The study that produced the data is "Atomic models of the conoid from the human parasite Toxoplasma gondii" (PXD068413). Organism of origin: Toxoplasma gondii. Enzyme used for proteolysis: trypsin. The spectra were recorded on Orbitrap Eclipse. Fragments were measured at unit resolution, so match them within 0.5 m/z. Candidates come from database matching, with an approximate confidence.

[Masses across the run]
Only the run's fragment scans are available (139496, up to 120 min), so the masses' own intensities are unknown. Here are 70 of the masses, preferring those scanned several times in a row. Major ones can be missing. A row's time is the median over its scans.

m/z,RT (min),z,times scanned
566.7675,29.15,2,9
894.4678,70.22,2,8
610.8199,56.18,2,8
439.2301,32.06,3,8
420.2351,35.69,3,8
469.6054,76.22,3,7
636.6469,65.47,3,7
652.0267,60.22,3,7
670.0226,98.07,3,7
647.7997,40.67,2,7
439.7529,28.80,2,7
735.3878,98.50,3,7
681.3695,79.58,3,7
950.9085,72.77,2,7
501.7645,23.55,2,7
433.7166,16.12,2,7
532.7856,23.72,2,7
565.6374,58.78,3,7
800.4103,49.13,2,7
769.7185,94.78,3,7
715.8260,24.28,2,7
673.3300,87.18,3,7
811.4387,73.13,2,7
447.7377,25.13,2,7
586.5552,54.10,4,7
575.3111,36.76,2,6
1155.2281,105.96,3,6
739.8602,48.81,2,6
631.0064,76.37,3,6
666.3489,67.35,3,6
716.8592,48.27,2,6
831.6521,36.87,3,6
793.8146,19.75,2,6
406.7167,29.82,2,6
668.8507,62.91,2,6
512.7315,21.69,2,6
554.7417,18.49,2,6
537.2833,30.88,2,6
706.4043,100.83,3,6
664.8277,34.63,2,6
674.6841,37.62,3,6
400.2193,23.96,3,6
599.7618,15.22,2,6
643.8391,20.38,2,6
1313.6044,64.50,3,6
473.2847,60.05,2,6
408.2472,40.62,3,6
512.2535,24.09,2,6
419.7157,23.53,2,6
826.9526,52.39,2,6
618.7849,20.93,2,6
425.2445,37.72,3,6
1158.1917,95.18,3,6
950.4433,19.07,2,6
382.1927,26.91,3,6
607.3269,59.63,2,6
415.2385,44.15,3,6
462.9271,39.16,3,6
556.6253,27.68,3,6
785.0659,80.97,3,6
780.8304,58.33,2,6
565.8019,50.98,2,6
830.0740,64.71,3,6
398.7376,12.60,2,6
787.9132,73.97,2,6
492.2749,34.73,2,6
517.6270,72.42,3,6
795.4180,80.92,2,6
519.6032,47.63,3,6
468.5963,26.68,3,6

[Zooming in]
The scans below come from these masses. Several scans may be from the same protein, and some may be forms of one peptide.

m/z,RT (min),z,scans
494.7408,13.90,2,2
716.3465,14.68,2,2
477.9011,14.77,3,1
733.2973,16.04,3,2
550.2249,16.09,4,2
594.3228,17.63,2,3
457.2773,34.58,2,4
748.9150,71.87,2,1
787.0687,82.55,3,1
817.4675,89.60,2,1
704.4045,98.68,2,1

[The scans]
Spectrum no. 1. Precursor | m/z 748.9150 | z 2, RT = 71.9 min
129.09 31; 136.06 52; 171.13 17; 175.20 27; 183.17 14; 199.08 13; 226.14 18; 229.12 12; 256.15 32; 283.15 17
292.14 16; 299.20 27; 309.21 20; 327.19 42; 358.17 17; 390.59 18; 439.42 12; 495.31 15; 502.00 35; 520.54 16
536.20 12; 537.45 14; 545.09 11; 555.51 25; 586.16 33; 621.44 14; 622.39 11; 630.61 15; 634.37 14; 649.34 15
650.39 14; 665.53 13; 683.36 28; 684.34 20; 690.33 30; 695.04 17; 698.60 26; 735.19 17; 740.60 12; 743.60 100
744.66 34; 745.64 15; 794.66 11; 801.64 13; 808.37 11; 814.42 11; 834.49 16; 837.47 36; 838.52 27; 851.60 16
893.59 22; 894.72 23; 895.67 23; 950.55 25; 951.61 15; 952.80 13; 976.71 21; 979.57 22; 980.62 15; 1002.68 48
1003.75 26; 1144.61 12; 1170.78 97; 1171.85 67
Leading candidate: TPGAPAPATVQALFR
Confidence: 0.99
Source protein: Uncharacterized protein (TGME49_251890, S8EPF8)
Assigned peaks:
129.09 31 unassigned; 136.06 52 unassigned; 171.13 17 a2; 175.20 27 y1; 183.17 14 unassigned; 199.08 13 b2; 226.14 18 unassigned; 229.12 12 unassigned; 256.15 32 b3; 283.15 17 unassigned
292.14 16 unassigned; 299.20 27 a4; 309.21 20 b4-H2O; 327.19 42 b4; 358.17 17 unassigned; 390.59 18 unassigned; 439.42 12 unassigned; 495.31 15 b6; 502.00 35 y9++; 520.54 16 unassigned
536.20 12 unassigned; 537.45 14 y10++; 545.09 11 unassigned; 555.51 25 unassigned; 586.16 33 y11++; 621.44 14 y12++; 622.39 11 unassigned; 630.61 15 unassigned; 634.37 14 y5; 649.34 15 unassigned
650.39 14 unassigned; 665.53 13 unassigned; 683.36 28 unassigned; 684.34 20 unassigned; 690.33 30 unassigned; 695.04 17 unassigned; 698.60 26 y14++; 735.19 17 unassigned; 740.60 12 unassigned; 743.60 100 unassigned
744.66 34 unassigned; 745.64 15 unassigned; 794.66 11 unassigned; 801.64 13 unassigned; 808.37 11 unassigned; 814.42 11 unassigned; 834.49 16 y7; 837.47 36 unassigned; 838.52 27 unassigned; 851.60 16 unassigned
893.59 22 unassigned; 894.72 23 unassigned; 895.67 23 unassigned; 950.55 25 unassigned; 951.61 15 unassigned; 952.80 13 unassigned; 976.71 21 unassigned; 979.57 22 unassigned; 980.62 15 unassigned; 1002.68 48 y9
1003.75 26 y9 isotope; 1144.61 12 unassigned; 1170.78 97 y11; 1171.85 67 y11 isotope

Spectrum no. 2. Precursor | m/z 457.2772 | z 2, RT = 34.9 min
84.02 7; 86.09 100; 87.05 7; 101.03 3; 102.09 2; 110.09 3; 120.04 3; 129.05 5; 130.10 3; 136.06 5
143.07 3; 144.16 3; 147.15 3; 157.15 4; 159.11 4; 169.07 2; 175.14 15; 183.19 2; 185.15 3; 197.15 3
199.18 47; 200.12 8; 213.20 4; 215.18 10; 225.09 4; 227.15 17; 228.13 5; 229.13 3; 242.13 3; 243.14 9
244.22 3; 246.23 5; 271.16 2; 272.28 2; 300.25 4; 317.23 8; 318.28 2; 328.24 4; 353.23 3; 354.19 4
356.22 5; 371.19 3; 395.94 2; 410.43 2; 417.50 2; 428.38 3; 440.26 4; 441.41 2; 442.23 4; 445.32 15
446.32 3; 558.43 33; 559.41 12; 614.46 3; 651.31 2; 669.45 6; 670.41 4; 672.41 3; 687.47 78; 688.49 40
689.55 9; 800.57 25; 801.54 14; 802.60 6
Leading candidate: ILELQAAR
Confidence: 0.99
Source protein: Transmembrane protein (TGME49_258730, A0A125YGK6)
Assigned peaks:
84.02 7 unassigned; 86.09 100 unassigned; 87.05 7 unassigned; 101.03 3 unassigned; 102.09 2 unassigned; 110.09 3 unassigned; 120.04 3 unassigned; 129.05 5 unassigned; 130.10 3 unassigned; 136.06 5 unassigned
143.07 3 unassigned; 144.16 3 unassigned; 147.15 3 unassigned; 157.15 4 y1-H2O; 159.11 4 unassigned; 169.07 2 unassigned; 175.14 15 y1; 183.19 2 unassigned; 185.15 3 unassigned; 197.15 3 unassigned
199.18 47 a2; 200.12 8 unassigned; 213.20 4 unassigned; 215.18 10 unassigned; 225.09 4 unassigned; 227.15 17 b2; 228.13 5 unassigned; 229.13 3 unassigned; 242.13 3 unassigned; 243.14 9 unassigned
244.22 3 unassigned; 246.23 5 y2; 271.16 2 unassigned; 272.28 2 unassigned; 300.25 4 y3-NH3; 317.23 8 y3; 318.28 2 unassigned; 328.24 4 a3; 353.23 3 unassigned; 354.19 4 unassigned
356.22 5 b3; 371.19 3 unassigned; 395.94 2 unassigned; 410.43 2 unassigned; 417.50 2 unassigned; 428.38 3 y4-NH3; 440.26 4 unassigned; 441.41 2 unassigned; 442.23 4 unassigned; 445.32 15 y4
446.32 3 y4 isotope; 558.43 33 y5; 559.41 12 y5 isotope; 614.46 3 unassigned; 651.31 2 unassigned; 669.45 6 y6-H2O; 670.41 4 unassigned; 672.41 3 unassigned; 687.47 78 y6; 688.49 40 y6 isotope
689.55 9 unassigned; 800.57 25 y7; 801.54 14 y7 isotope; 802.60 6 unassigned

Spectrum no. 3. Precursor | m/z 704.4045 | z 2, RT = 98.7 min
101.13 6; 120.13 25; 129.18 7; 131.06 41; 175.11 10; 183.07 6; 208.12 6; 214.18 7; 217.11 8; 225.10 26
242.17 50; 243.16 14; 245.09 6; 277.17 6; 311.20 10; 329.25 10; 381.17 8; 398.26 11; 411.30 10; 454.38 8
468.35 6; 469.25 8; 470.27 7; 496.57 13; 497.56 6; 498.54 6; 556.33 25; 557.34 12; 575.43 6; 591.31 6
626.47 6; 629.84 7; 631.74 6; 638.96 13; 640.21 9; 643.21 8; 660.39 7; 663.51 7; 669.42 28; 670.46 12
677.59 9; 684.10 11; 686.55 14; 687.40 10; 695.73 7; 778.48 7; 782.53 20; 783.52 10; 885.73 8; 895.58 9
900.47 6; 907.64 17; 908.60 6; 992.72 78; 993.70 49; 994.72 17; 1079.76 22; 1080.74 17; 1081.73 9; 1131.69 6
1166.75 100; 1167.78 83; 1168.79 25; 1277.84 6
Leading candidate: LQSSPLLLSFFR
Confidence: 0.99
Source protein: Uncharacterized protein (TGME49_251890, S8EPF8)
Assigned peaks:
101.13 6 unassigned; 120.13 25 F immonium; 129.18 7 unassigned; 131.06 41 unassigned; 175.11 10 y1; 183.07 6 unassigned; 208.12 6 unassigned; 214.18 7 a2; 217.11 8 unassigned; 225.10 26 b2-NH3
242.17 50 b2; 243.16 14 unassigned; 245.09 6 unassigned; 277.17 6 unassigned; 311.20 10 b3-H2O; 329.25 10 b3; 381.17 8 unassigned; 398.26 11 b4-H2O; 411.30 10 unassigned; 454.38 8 unassigned
468.35 6 unassigned; 469.25 8 y3; 470.27 7 unassigned; 496.57 13 unassigned; 497.56 6 unassigned; 498.54 6 unassigned; 556.33 25 y4; 557.34 12 y4 isotope; 575.43 6 unassigned; 591.31 6 unassigned
626.47 6 b6; 629.84 7 unassigned; 631.74 6 unassigned; 638.96 13 y11-H2O++; 640.21 9 unassigned; 643.21 8 unassigned; 660.39 7 unassigned; 663.51 7 unassigned; 669.42 28 y5; 670.46 12 y5 isotope
677.59 9 unassigned; 684.10 11 unassigned; 686.55 14 unassigned; 687.40 10 unassigned; 695.73 7 unassigned; 778.48 7 unassigned; 782.53 20 y6; 783.52 10 y6 isotope; 885.73 8 unassigned; 895.58 9 y7
900.47 6 unassigned; 907.64 17 unassigned; 908.60 6 unassigned; 992.72 78 y8; 993.70 49 y8 isotope; 994.72 17 unassigned; 1079.76 22 y9; 1080.74 17 y9 isotope; 1081.73 9 unassigned; 1131.69 6 unassigned
1166.75 100 y10; 1167.78 83 y10 isotope; 1168.79 25 unassigned; 1277.84 6 y11-NH3

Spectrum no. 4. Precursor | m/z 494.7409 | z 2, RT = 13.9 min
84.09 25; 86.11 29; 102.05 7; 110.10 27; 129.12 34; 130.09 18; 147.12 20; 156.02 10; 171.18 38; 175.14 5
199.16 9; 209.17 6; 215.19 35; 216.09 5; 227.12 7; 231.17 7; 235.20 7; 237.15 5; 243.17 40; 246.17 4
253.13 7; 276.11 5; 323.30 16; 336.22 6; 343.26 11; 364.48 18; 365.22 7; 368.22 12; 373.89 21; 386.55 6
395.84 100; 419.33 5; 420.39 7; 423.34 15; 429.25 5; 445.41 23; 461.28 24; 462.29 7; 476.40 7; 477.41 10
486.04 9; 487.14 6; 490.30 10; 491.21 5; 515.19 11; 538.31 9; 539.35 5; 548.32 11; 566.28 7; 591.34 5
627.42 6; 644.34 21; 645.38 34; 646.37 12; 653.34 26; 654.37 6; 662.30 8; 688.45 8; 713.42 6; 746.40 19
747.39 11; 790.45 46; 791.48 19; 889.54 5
Leading candidate: VVHDDFEK
Confidence: 0.99
Source protein: Transmembrane protein (TGME49_258730, A0A125YGK6)
Assigned peaks:
84.09 25 unassigned; 86.11 29 unassigned; 102.05 7 unassigned; 110.10 27 H immonium; 129.12 34 y1-H2O; 130.09 18 unassigned; 147.12 20 y1; 156.02 10 unassigned; 171.18 38 a2; 175.14 5 unassigned
199.16 9 b2; 209.17 6 unassigned; 215.19 35 unassigned; 216.09 5 unassigned; 227.12 7 unassigned; 231.17 7 unassigned; 235.20 7 unassigned; 237.15 5 unassigned; 243.17 40 unassigned; 246.17 4 unassigned
253.13 7 unassigned; 276.11 5 y2; 323.30 16 unassigned; 336.22 6 b3; 343.26 11 unassigned; 364.48 18 unassigned; 365.22 7 unassigned; 368.22 12 unassigned; 373.89 21 unassigned; 386.55 6 unassigned
395.84 100 y6++; 419.33 5 unassigned; 420.39 7 unassigned; 423.34 15 y3; 429.25 5 unassigned; 445.41 23 y7++; 461.28 24 unassigned; 462.29 7 unassigned; 476.40 7 unassigned; 477.41 10 unassigned
486.04 9 precursor-H2O++; 487.14 6 unassigned; 490.30 10 unassigned; 491.21 5 unassigned; 515.19 11 unassigned; 538.31 9 y4; 539.35 5 unassigned; 548.32 11 b5-H2O; 566.28 7 b5; 591.34 5 unassigned
627.42 6 unassigned; 644.34 21 unassigned; 645.38 34 unassigned; 646.37 12 unassigned; 653.34 26 y5; 654.37 6 y5 isotope; 662.30 8 unassigned; 688.45 8 unassigned; 713.42 6 b6; 746.40 19 unassigned
747.39 11 unassigned; 790.45 46 y6; 791.48 19 y6 isotope; 889.54 5 y7

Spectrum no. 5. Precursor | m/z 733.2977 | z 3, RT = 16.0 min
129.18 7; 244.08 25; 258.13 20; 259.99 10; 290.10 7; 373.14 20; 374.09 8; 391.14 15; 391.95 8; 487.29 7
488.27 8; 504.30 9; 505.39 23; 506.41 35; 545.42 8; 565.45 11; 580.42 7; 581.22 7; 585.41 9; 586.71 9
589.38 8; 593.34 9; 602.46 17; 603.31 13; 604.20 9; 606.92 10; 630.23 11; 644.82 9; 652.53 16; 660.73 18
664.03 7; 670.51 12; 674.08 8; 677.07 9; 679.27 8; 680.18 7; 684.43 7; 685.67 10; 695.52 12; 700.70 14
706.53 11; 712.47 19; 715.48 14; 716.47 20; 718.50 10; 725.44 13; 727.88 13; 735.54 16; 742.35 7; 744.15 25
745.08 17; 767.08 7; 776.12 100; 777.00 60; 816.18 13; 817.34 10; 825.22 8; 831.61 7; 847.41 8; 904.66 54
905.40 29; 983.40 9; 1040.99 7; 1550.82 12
Leading candidate: ENM(ox)PC(cam)PPC(cam)EHLHEQM(ox)EK
Confidence: 0.99
Source protein: Transmembrane protein (TGME49_258730, A0A125YGK6)
Assigned peaks:
129.18 7 y1-H2O; 244.08 25 b2; 258.13 20 y2-H2O; 259.99 10 unassigned; 290.10 7 unassigned; 373.14 20 b3-H2O or b6++; 374.09 8 unassigned; 391.14 15 b3; 391.95 8 unassigned; 487.29 7 unassigned
488.27 8 b4; 504.30 9 unassigned; 505.39 23 unassigned; 506.41 35 unassigned; 545.42 8 unassigned; 565.45 11 unassigned; 580.42 7 unassigned; 581.22 7 unassigned; 585.41 9 unassigned; 586.71 9 unassigned
589.38 8 unassigned; 593.34 9 unassigned; 602.46 17 unassigned; 603.31 13 unassigned; 604.20 9 unassigned; 606.92 10 unassigned; 630.23 11 b5-H2O; 644.82 9 unassigned; 652.53 16 y15+++; 660.73 18 unassigned
664.03 7 unassigned; 670.51 12 unassigned; 674.08 8 unassigned; 677.07 9 unassigned; 679.27 8 unassigned; 680.18 7 unassigned; 684.43 7 unassigned; 685.67 10 unassigned; 695.52 12 unassigned; 700.70 14 unassigned
706.53 11 unassigned; 712.47 19 unassigned; 715.48 14 unassigned; 716.47 20 unassigned; 718.50 10 y11-H2O++; 725.44 13 unassigned; 727.88 13 unassigned; 735.54 16 unassigned; 742.35 7 unassigned; 744.15 25 unassigned
745.08 17 unassigned; 767.08 7 y12-H2O++; 776.12 100 y12++; 777.00 60 unassigned; 816.18 13 unassigned; 817.34 10 unassigned; 825.22 8 b7-NH3; 831.61 7 unassigned; 847.41 8 unassigned; 904.66 54 y14++
905.40 29 unassigned; 983.40 9 unassigned; 1040.99 7 unassigned; 1550.82 12 y12

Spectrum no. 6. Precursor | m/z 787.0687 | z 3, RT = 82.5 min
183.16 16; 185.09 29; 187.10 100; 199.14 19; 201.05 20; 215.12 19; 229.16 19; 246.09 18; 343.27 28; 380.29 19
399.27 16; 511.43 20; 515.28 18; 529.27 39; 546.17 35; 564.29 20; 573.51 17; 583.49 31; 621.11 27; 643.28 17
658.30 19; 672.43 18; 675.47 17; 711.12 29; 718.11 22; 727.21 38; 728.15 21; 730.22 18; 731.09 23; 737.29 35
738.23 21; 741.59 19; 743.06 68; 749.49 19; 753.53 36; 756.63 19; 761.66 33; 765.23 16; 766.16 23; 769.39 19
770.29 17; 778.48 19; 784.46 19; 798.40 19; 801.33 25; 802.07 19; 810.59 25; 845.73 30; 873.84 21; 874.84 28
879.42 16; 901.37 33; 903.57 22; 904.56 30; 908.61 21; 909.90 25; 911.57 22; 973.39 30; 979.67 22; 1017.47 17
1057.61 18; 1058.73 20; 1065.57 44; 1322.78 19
Leading candidate: ELEAVQALASSTTFLSAEHQAR
Confidence: 0.99
Source protein: Uncharacterized protein (TGME49_251890, S8EPF8)
Assigned peaks:
183.16 16 unassigned; 185.09 29 unassigned; 187.10 100 unassigned; 199.14 19 unassigned; 201.05 20 unassigned; 215.12 19 a2; 229.16 19 y2-NH3; 246.09 18 y2; 343.27 28 unassigned; 380.29 19 unassigned
399.27 16 unassigned; 511.43 20 y4; 515.28 18 unassigned; 529.27 39 unassigned; 546.17 35 unassigned; 564.29 20 y16+++; 573.51 17 unassigned; 583.49 31 unassigned; 621.11 27 unassigned; 643.28 17 unassigned
658.30 19 unassigned; 672.43 18 unassigned; 675.47 17 unassigned; 711.12 29 y6; 718.11 22 y13++; 727.21 38 unassigned; 728.15 21 unassigned; 730.22 18 unassigned; 731.09 23 unassigned; 737.29 35 unassigned
738.23 21 unassigned; 741.59 19 unassigned; 743.06 68 unassigned; 749.49 19 unassigned; 753.53 36 y14++; 756.63 19 unassigned; 761.66 33 unassigned; 765.23 16 unassigned; 766.16 23 unassigned; 769.39 19 unassigned
770.29 17 unassigned; 778.48 19 unassigned; 784.46 19 unassigned; 798.40 19 y7; 801.33 25 unassigned; 802.07 19 unassigned; 810.59 25 unassigned; 845.73 30 y16++; 873.84 21 unassigned; 874.84 28 unassigned
879.42 16 unassigned; 901.37 33 unassigned; 903.57 22 unassigned; 904.56 30 unassigned; 908.61 21 unassigned; 909.90 25 y17++; 911.57 22 y8; 973.39 30 unassigned; 979.67 22 unassigned; 1017.47 17 unassigned
1057.61 18 b20++; 1058.73 20 y9; 1065.57 44 unassigned; 1322.78 19 unassigned

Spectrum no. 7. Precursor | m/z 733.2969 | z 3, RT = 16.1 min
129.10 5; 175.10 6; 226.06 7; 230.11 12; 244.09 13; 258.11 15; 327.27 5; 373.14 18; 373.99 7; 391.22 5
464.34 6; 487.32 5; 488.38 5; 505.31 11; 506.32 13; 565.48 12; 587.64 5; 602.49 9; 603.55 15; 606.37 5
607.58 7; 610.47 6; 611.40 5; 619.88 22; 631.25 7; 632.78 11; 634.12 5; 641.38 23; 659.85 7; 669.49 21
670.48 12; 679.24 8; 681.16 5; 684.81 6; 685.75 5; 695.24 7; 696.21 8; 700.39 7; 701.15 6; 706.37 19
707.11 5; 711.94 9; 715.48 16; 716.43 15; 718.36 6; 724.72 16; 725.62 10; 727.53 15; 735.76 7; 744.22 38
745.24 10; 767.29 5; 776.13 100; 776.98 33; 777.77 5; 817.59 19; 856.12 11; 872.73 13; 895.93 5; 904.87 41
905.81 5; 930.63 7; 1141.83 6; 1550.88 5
Same precursor as scan 5 and at about the same time. The peaks in common include scan 5's b2, b3, y12, y12++ and y14++.
Leading candidate: ENM(ox)PC(cam)PPC(cam)EHLHEQM(ox)EK
Confidence: 0.99
Source protein: Transmembrane protein (TGME49_258730, A0A125YGK6)
Assigned peaks:
129.10 5 y1-H2O; 175.10 6 unassigned; 226.06 7 b2-H2O; 230.11 12 unassigned; 244.09 13 b2; 258.11 15 y2-H2O; 327.27 5 unassigned; 373.14 18 b3-H2O or b6++; 373.99 7 unassigned; 391.22 5 b3
464.34 6 unassigned; 487.32 5 unassigned; 488.38 5 unassigned; 505.31 11 unassigned; 506.32 13 unassigned; 565.48 12 unassigned; 587.64 5 unassigned; 602.49 9 unassigned; 603.55 15 y14+++; 606.37 5 unassigned
607.58 7 unassigned; 610.47 6 unassigned; 611.40 5 unassigned; 619.88 22 unassigned; 631.25 7 b5-NH3; 632.78 11 unassigned; 634.12 5 unassigned; 641.38 23 unassigned; 659.85 7 unassigned; 669.49 21 unassigned
670.48 12 unassigned; 679.24 8 unassigned; 681.16 5 unassigned; 684.81 6 unassigned; 685.75 5 unassigned; 695.24 7 unassigned; 696.21 8 unassigned; 700.39 7 unassigned; 701.15 6 unassigned; 706.37 19 unassigned
707.11 5 unassigned; 711.94 9 unassigned; 715.48 16 unassigned; 716.43 15 unassigned; 718.36 6 y11-H2O++; 724.72 16 unassigned; 725.62 10 unassigned; 727.53 15 unassigned; 735.76 7 unassigned; 744.22 38 unassigned
745.24 10 unassigned; 767.29 5 unassigned; 776.13 100 y12++; 776.98 33 unassigned; 777.77 5 unassigned; 817.59 19 y6; 856.12 11 y13++; 872.73 13 unassigned; 895.93 5 unassigned; 904.87 41 y14++
905.81 5 unassigned; 930.63 7 y7; 1141.83 6 unassigned; 1550.88 5 y12

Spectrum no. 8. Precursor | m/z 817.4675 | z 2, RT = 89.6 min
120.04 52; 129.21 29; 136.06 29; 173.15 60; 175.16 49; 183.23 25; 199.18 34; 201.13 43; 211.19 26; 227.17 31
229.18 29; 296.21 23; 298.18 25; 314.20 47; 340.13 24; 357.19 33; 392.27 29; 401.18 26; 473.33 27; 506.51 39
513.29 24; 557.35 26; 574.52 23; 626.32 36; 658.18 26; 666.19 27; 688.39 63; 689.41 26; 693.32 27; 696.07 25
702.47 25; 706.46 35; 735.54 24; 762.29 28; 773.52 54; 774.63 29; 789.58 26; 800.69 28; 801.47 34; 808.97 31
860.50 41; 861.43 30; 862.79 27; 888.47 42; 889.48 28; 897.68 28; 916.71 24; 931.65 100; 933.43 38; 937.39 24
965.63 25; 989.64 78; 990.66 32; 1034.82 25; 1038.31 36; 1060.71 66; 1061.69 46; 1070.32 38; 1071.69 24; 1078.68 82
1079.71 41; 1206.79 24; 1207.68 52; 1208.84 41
Leading candidate: LLSLFATSISQQLGR
Confidence: 0.99
Source protein: Uncharacterized protein (TGME49_251890, S8EPF8)
Assigned peaks:
120.04 52 F immonium; 129.21 29 unassigned; 136.06 29 unassigned; 173.15 60 unassigned; 175.16 49 y1; 183.23 25 unassigned; 199.18 34 a2; 201.13 43 unassigned; 211.19 26 unassigned; 227.17 31 b2
229.18 29 unassigned; 296.21 23 b3-H2O; 298.18 25 unassigned; 314.20 47 b3; 340.13 24 unassigned; 357.19 33 unassigned; 392.27 29 y7-H2O++; 401.18 26 y7++; 473.33 27 y4; 506.51 39 unassigned
513.29 24 unassigned; 557.35 26 b5-NH3; 574.52 23 b5; 626.32 36 unassigned; 658.18 26 unassigned; 666.19 27 unassigned; 688.39 63 y6; 689.41 26 y6 isotope; 693.32 27 unassigned; 696.07 25 unassigned
702.47 25 unassigned; 706.46 35 unassigned; 735.54 24 unassigned; 762.29 28 unassigned; 773.52 54 unassigned; 774.63 29 unassigned; 789.58 26 unassigned; 800.69 28 unassigned; 801.47 34 y7; 808.97 31 unassigned
860.50 41 unassigned; 861.43 30 unassigned; 862.79 27 unassigned; 888.47 42 y8; 889.48 28 y8 isotope; 897.68 28 unassigned; 916.71 24 unassigned; 931.65 100 unassigned; 933.43 38 unassigned; 937.39 24 unassigned
965.63 25 unassigned; 989.64 78 y9; 990.66 32 y9 isotope; 1034.82 25 unassigned; 1038.31 36 unassigned; 1060.71 66 y10; 1061.69 46 y10 isotope; 1070.32 38 unassigned; 1071.69 24 unassigned; 1078.68 82 unassigned
1079.71 41 unassigned; 1206.79 24 unassigned; 1207.68 52 y11; 1208.84 41 y11 isotope

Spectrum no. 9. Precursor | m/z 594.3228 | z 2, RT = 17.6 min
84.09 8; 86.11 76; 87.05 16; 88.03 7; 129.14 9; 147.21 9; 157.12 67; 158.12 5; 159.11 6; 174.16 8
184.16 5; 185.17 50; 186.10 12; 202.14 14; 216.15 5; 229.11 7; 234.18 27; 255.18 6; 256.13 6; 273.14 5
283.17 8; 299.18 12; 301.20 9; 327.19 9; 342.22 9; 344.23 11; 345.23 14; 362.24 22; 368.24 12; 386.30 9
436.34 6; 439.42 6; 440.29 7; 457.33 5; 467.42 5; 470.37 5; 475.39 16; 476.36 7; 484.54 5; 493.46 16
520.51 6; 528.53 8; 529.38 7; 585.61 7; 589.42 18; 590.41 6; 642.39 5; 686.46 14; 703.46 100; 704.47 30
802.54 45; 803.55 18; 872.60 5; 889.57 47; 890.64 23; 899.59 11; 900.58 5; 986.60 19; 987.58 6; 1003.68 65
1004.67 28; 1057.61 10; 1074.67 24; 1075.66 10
Leading candidate: LANSVNNLQSK
Confidence: 0.99
Source protein: Transmembrane protein (TGME49_258730, A0A125YGK6)
Assigned peaks:
84.09 8 unassigned; 86.11 76 unassigned; 87.05 16 unassigned; 88.03 7 unassigned; 129.14 9 y1-H2O; 147.21 9 y1; 157.12 67 a2; 158.12 5 unassigned; 159.11 6 unassigned; 174.16 8 unassigned
184.16 5 unassigned; 185.17 50 b2; 186.10 12 unassigned; 202.14 14 unassigned; 216.15 5 y2-H2O; 229.11 7 unassigned; 234.18 27 y2; 255.18 6 unassigned; 256.13 6 unassigned; 273.14 5 unassigned
283.17 8 unassigned; 299.18 12 b3; 301.20 9 unassigned; 327.19 9 unassigned; 342.22 9 unassigned; 344.23 11 y3-H2O; 345.23 14 y3-NH3; 362.24 22 y3; 368.24 12 b4-H2O; 386.30 9 b4
436.34 6 y8-H2O++; 439.42 6 unassigned; 440.29 7 unassigned; 457.33 5 unassigned; 467.42 5 b5-H2O; 470.37 5 unassigned; 475.39 16 y4; 476.36 7 y4 isotope; 484.54 5 unassigned; 493.46 16 y9-H2O++
520.51 6 unassigned; 528.53 8 unassigned; 529.38 7 unassigned; 585.61 7 precursor-H2O++; 589.42 18 y5; 590.41 6 y5 isotope; 642.39 5 unassigned; 686.46 14 y6-NH3; 703.46 100 y6; 704.47 30 y6 isotope
802.54 45 y7; 803.55 18 y7 isotope; 872.60 5 y8-NH3; 889.57 47 y8; 890.64 23 y8 isotope; 899.59 11 unassigned; 900.58 5 unassigned; 986.60 19 y9-NH3; 987.58 6 y9-NH3 isotope; 1003.68 65 y9
1004.67 28 y9 isotope; 1057.61 10 y10-NH3; 1074.67 24 y10; 1075.66 10 y10 isotope

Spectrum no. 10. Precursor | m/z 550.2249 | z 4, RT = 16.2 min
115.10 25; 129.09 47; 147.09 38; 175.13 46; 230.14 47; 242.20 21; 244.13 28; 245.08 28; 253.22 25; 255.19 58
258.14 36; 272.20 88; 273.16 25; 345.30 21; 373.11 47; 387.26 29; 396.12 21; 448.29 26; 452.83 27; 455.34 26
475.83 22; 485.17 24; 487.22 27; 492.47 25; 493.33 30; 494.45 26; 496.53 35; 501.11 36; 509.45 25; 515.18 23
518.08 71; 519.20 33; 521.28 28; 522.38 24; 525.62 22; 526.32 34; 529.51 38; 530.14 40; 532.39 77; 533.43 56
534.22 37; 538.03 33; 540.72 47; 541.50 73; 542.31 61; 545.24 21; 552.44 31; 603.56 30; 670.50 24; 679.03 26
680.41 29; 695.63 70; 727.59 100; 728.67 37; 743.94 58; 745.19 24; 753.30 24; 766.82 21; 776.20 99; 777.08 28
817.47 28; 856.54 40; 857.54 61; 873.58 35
The same neutral mass as scan 7, at another charge and at about the same time. The peaks in common include scan 7's b2, y6, y12++ and y14+++.
Leading candidate: ENM(ox)PC(cam)PPC(cam)EHLHEQM(ox)EK
Confidence: 0.99
Source protein: Transmembrane protein (TGME49_258730, A0A125YGK6)
Assigned peaks:
115.10 25 unassigned; 129.09 47 y1-H2O; 147.09 38 y1; 175.13 46 unassigned; 230.14 47 unassigned; 242.20 21 unassigned; 244.13 28 b2; 245.08 28 unassigned; 253.22 25 unassigned; 255.19 58 unassigned
258.14 36 unassigned; 272.20 88 unassigned; 273.16 25 unassigned; 345.30 21 unassigned; 373.11 47 unassigned; 387.26 29 unassigned; 396.12 21 unassigned; 448.29 26 unassigned; 452.83 27 unassigned; 455.34 26 unassigned
475.83 22 unassigned; 485.17 24 unassigned; 487.22 27 unassigned; 492.47 25 unassigned; 493.33 30 unassigned; 494.45 26 unassigned; 496.53 35 unassigned; 501.11 36 unassigned; 509.45 25 unassigned; 515.18 23 unassigned
518.08 71 unassigned; 519.20 33 unassigned; 521.28 28 unassigned; 522.38 24 unassigned; 525.62 22 unassigned; 526.32 34 unassigned; 529.51 38 unassigned; 530.14 40 unassigned; 532.39 77 unassigned; 533.43 56 unassigned
534.22 37 unassigned; 538.03 33 unassigned; 540.72 47 unassigned; 541.50 73 unassigned; 542.31 61 unassigned; 545.24 21 unassigned; 552.44 31 unassigned; 603.56 30 y14+++; 670.50 24 unassigned; 679.03 26 y10++
680.41 29 y5; 695.63 70 unassigned; 727.59 100 y11++; 728.67 37 unassigned; 743.94 58 unassigned; 745.19 24 b6; 753.30 24 unassigned; 766.82 21 unassigned; 776.20 99 y12++; 777.08 28 unassigned
817.47 28 y6; 856.54 40 unassigned; 857.54 61 unassigned; 873.58 35 unassigned

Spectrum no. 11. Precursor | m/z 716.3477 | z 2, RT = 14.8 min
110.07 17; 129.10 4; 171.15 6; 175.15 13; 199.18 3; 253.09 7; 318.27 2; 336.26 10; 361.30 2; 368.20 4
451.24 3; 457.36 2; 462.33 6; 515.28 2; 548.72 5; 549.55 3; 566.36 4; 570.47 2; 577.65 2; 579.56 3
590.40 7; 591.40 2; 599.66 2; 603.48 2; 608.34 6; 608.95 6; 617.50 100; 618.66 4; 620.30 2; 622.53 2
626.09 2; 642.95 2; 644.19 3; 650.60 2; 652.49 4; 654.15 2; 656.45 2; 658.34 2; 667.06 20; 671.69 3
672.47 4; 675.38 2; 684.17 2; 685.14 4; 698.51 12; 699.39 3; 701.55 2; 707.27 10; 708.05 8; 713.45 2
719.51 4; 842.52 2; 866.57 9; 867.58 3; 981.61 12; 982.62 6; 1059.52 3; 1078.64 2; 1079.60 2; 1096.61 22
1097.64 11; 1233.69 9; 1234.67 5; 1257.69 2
Against scan 4, this peptide measures about 443.21 Da heavier. Shared peaks include scan 4's b2, b3, b5 and b6. Shifted by that mass: scan 4's y1 to 590.40 (y5 here), y2 to 719.51 (y6 here), y3 to 866.57 (y7 here), y4 to 981.61 (y8 here), y5 to 1096.61 (y9 here).
Leading candidate: VVHDDFEKTADR
Confidence: 0.99
Source protein: Transmembrane protein (TGME49_258730, A0A125YGK6)
Assigned peaks:
110.07 17 H immonium; 129.10 4 unassigned; 171.15 6 unassigned; 175.15 13 y1; 199.18 3 b2; 253.09 7 unassigned; 318.27 2 b3-H2O; 336.26 10 b3; 361.30 2 y3; 368.20 4 unassigned
451.24 3 b4; 457.36 2 unassigned; 462.33 6 y4; 515.28 2 unassigned; 548.72 5 unassigned; 549.55 3 unassigned; 566.36 4 b5; 570.47 2 unassigned; 577.65 2 unassigned; 579.56 3 unassigned
590.40 7 y5; 591.40 2 y5 isotope; 599.66 2 unassigned; 603.48 2 unassigned; 608.34 6 unassigned; 608.95 6 unassigned; 617.50 100 y10++; 618.66 4 unassigned; 620.30 2 unassigned; 622.53 2 unassigned
626.09 2 unassigned; 642.95 2 unassigned; 644.19 3 unassigned; 650.60 2 unassigned; 652.49 4 unassigned; 654.15 2 unassigned; 656.45 2 unassigned; 658.34 2 unassigned; 667.06 20 y11++; 671.69 3 unassigned
672.47 4 unassigned; 675.38 2 unassigned; 684.17 2 unassigned; 685.14 4 unassigned; 698.51 12 unassigned; 699.39 3 unassigned; 701.55 2 y6-H2O; 707.27 10 precursor-H2O++; 708.05 8 unassigned; 713.45 2 b6
719.51 4 y6; 842.52 2 b7; 866.57 9 y7; 867.58 3 y7 isotope; 981.61 12 y8; 982.62 6 y8 isotope; 1059.52 3 unassigned; 1078.64 2 y9-H2O; 1079.60 2 y9-NH3; 1096.61 22 y9
1097.64 11 y9 isotope; 1233.69 9 y10; 1234.67 5 y10 isotope; 1257.69 2 b11

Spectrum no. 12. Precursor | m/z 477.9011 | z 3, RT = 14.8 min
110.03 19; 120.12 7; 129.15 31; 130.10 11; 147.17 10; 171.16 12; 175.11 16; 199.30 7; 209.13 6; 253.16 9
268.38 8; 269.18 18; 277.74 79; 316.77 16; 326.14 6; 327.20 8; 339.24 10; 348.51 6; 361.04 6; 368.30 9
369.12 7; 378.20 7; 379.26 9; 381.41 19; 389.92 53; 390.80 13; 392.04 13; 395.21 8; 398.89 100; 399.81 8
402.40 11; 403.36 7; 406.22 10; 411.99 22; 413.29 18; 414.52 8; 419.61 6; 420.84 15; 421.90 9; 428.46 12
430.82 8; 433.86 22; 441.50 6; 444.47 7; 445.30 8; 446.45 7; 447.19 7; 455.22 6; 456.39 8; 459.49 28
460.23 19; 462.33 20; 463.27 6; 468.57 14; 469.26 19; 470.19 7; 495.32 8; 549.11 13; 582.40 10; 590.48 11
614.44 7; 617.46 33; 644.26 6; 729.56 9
The same neutral mass as scan 11, in a different charge state and at about the same time. Shared peaks include that scan's b2, y1, y3, y4, y5 and y10++.
Leading candidate: VVHDDFEKTADR
Confidence: 0.99
Source protein: Transmembrane protein (TGME49_258730, A0A125YGK6)
Assigned peaks:
110.03 19 H immonium; 120.12 7 F immonium; 129.15 31 unassigned; 130.10 11 unassigned; 147.17 10 unassigned; 171.16 12 a2; 175.11 16 y1; 199.30 7 b2; 209.13 6 unassigned; 253.16 9 unassigned
268.38 8 unassigned; 269.18 18 unassigned; 277.74 79 unassigned; 316.77 16 unassigned; 326.14 6 unassigned; 327.20 8 unassigned; 339.24 10 unassigned; 348.51 6 unassigned; 361.04 6 y3; 368.30 9 unassigned
369.12 7 unassigned; 378.20 7 unassigned; 379.26 9 unassigned; 381.41 19 unassigned; 389.92 53 unassigned; 390.80 13 unassigned; 392.04 13 unassigned; 395.21 8 unassigned; 398.89 100 unassigned; 399.81 8 unassigned
402.40 11 unassigned; 403.36 7 unassigned; 406.22 10 unassigned; 411.99 22 unassigned; 413.29 18 unassigned; 414.52 8 unassigned; 419.61 6 unassigned; 420.84 15 unassigned; 421.90 9 unassigned; 428.46 12 unassigned
430.82 8 unassigned; 433.86 22 y7++; 441.50 6 unassigned; 444.47 7 unassigned; 445.30 8 y4-NH3 or y11+++; 446.45 7 unassigned; 447.19 7 unassigned; 455.22 6 unassigned; 456.39 8 unassigned; 459.49 28 unassigned
460.23 19 unassigned; 462.33 20 y4; 463.27 6 y4 isotope; 468.57 14 unassigned; 469.26 19 unassigned; 470.19 7 unassigned; 495.32 8 unassigned; 549.11 13 unassigned; 582.40 10 unassigned; 590.48 11 y5
614.44 7 unassigned; 617.46 33 y10++; 644.26 6 unassigned; 729.56 9 unassigned

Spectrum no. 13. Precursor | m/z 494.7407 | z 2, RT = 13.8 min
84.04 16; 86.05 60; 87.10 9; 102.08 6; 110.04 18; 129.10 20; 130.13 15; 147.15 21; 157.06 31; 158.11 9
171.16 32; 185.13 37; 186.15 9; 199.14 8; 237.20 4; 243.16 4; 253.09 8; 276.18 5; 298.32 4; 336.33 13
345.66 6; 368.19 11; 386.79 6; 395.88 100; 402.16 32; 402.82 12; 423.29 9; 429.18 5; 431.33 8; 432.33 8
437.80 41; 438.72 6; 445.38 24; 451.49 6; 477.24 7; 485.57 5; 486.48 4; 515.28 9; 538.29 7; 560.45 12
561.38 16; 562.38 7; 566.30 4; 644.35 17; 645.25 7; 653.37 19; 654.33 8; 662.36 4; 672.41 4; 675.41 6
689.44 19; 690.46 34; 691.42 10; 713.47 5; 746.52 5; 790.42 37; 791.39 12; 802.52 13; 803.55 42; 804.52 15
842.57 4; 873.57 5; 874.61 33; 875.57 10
The same precursor as scan 4 and at about the same time. The peaks in common include scan 4's b6, y1, y2, y3, y5, y6, y6++ and y7++.
Leading candidate: VVHDDFEK
Confidence: 0.99
Source protein: Transmembrane protein (TGME49_258730, A0A125YGK6)
Assigned peaks:
84.04 16 unassigned; 86.05 60 unassigned; 87.10 9 unassigned; 102.08 6 unassigned; 110.04 18 H immonium; 129.10 20 y1-H2O; 130.13 15 unassigned; 147.15 21 y1; 157.06 31 unassigned; 158.11 9 unassigned
171.16 32 a2; 185.13 37 unassigned; 186.15 9 unassigned; 199.14 8 b2; 237.20 4 unassigned; 243.16 4 unassigned; 253.09 8 unassigned; 276.18 5 y2; 298.32 4 unassigned; 336.33 13 b3
345.66 6 unassigned; 368.19 11 unassigned; 386.79 6 unassigned; 395.88 100 y6++; 402.16 32 unassigned; 402.82 12 unassigned; 423.29 9 y3; 429.18 5 unassigned; 431.33 8 unassigned; 432.33 8 unassigned
437.80 41 unassigned; 438.72 6 unassigned; 445.38 24 y7++; 451.49 6 b4; 477.24 7 unassigned; 485.57 5 unassigned; 486.48 4 unassigned; 515.28 9 unassigned; 538.29 7 unassigned; 560.45 12 unassigned
561.38 16 unassigned; 562.38 7 unassigned; 566.30 4 b5; 644.35 17 unassigned; 645.25 7 unassigned; 653.37 19 y5; 654.33 8 y5 isotope; 662.36 4 unassigned; 672.41 4 unassigned; 675.41 6 unassigned
689.44 19 unassigned; 690.46 34 unassigned; 691.42 10 unassigned; 713.47 5 b6; 746.52 5 unassigned; 790.42 37 y6; 791.39 12 y6 isotope; 802.52 13 unassigned; 803.55 42 unassigned; 804.52 15 unassigned
842.57 4 b7; 873.57 5 unassigned; 874.61 33 unassigned; 875.57 10 unassigned

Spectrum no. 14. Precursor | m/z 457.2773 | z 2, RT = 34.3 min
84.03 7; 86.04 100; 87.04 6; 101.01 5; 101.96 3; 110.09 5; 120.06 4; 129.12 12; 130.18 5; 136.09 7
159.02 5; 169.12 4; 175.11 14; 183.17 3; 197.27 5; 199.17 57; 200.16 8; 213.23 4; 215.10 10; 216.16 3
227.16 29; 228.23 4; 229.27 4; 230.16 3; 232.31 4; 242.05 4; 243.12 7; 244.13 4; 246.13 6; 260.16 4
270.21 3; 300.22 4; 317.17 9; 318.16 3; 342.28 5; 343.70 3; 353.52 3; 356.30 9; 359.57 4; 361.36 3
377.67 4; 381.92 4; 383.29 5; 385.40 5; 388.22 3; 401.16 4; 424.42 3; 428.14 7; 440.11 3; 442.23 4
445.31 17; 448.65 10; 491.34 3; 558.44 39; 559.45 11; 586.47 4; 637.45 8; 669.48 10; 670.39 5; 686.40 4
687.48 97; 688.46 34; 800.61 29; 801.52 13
The same precursor as scan 2. The peaks in common include scan 2's b3, y1, y2, y3, y4, y5, y6 and y7.
Leading candidate: ILELQAAR
Confidence: 0.99
Source protein: Transmembrane protein (TGME49_258730, A0A125YGK6)
Assigned peaks:
84.03 7 unassigned; 86.04 100 unassigned; 87.04 6 unassigned; 101.01 5 unassigned; 101.96 3 unassigned; 110.09 5 unassigned; 120.06 4 unassigned; 129.12 12 unassigned; 130.18 5 unassigned; 136.09 7 unassigned
159.02 5 unassigned; 169.12 4 unassigned; 175.11 14 y1; 183.17 3 unassigned; 197.27 5 unassigned; 199.17 57 a2; 200.16 8 unassigned; 213.23 4 unassigned; 215.10 10 unassigned; 216.16 3 unassigned
227.16 29 b2; 228.23 4 unassigned; 229.27 4 y2-NH3; 230.16 3 unassigned; 232.31 4 unassigned; 242.05 4 unassigned; 243.12 7 unassigned; 244.13 4 unassigned; 246.13 6 y2; 260.16 4 unassigned
270.21 3 unassigned; 300.22 4 y3-NH3; 317.17 9 y3; 318.16 3 unassigned; 342.28 5 unassigned; 343.70 3 unassigned; 353.52 3 unassigned; 356.30 9 b3; 359.57 4 unassigned; 361.36 3 unassigned
377.67 4 unassigned; 381.92 4 unassigned; 383.29 5 unassigned; 385.40 5 unassigned; 388.22 3 unassigned; 401.16 4 unassigned; 424.42 3 unassigned; 428.14 7 unassigned; 440.11 3 unassigned; 442.23 4 unassigned
445.31 17 y4; 448.65 10 precursor-H2O++; 491.34 3 unassigned; 558.44 39 y5; 559.45 11 y5 isotope; 586.47 4 unassigned; 637.45 8 unassigned; 669.48 10 y6-H2O; 670.39 5 unassigned; 686.40 4 unassigned
687.48 97 y6; 688.46 34 y6 isotope; 800.61 29 y7; 801.52 13 y7 isotope

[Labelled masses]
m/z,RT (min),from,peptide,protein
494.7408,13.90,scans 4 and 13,VVHDDFEK,Transmembrane protein (A0A125YGK6)
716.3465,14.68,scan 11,VVHDDFEKTADR,Transmembrane protein (A0A125YGK6)
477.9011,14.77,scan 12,VVHDDFEKTADR,Transmembrane protein (A0A125YGK6)
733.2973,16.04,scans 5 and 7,ENM(ox)PC(cam)PPC(cam)EHLHEQM(ox)EK,Transmembrane protein (A0A125YGK6)
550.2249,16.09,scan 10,ENM(ox)PC(cam)PPC(cam)EHLHEQM(ox)EK,Transmembrane protein (A0A125YGK6)
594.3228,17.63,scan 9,LANSVNNLQSK,Transmembrane protein (A0A125YGK6)
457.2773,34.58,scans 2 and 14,ILELQAAR,Transmembrane protein (A0A125YGK6)
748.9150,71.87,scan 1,TPGAPAPATVQALFR,Uncharacterized protein (S8EPF8)
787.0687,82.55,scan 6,ELEAVQALASSTTFLSAEHQAR,Uncharacterized protein (S8EPF8)
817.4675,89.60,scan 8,LLSLFATSISQQLGR,Uncharacterized protein (S8EPF8)
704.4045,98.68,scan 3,LQSSPLLLSFFR,Uncharacterized protein (S8EPF8)

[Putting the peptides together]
- Scans 1, 3, 6 and 8: 4 peptides of Uncharacterized protein (TGME49_251890, S8EPF8). These scans cover residues 492-513, 685-699, 918-929 and 1117-1131 of its 1667 residues.
- Scans 2, 4, 5, 7, 9, 10, 11, 12, 13 and 14: 5 peptides of Transmembrane protein (TGME49_258730, A0A125YGK6). These scans cover residues 69-76, 82-98 and 102-124 of its 151 residues.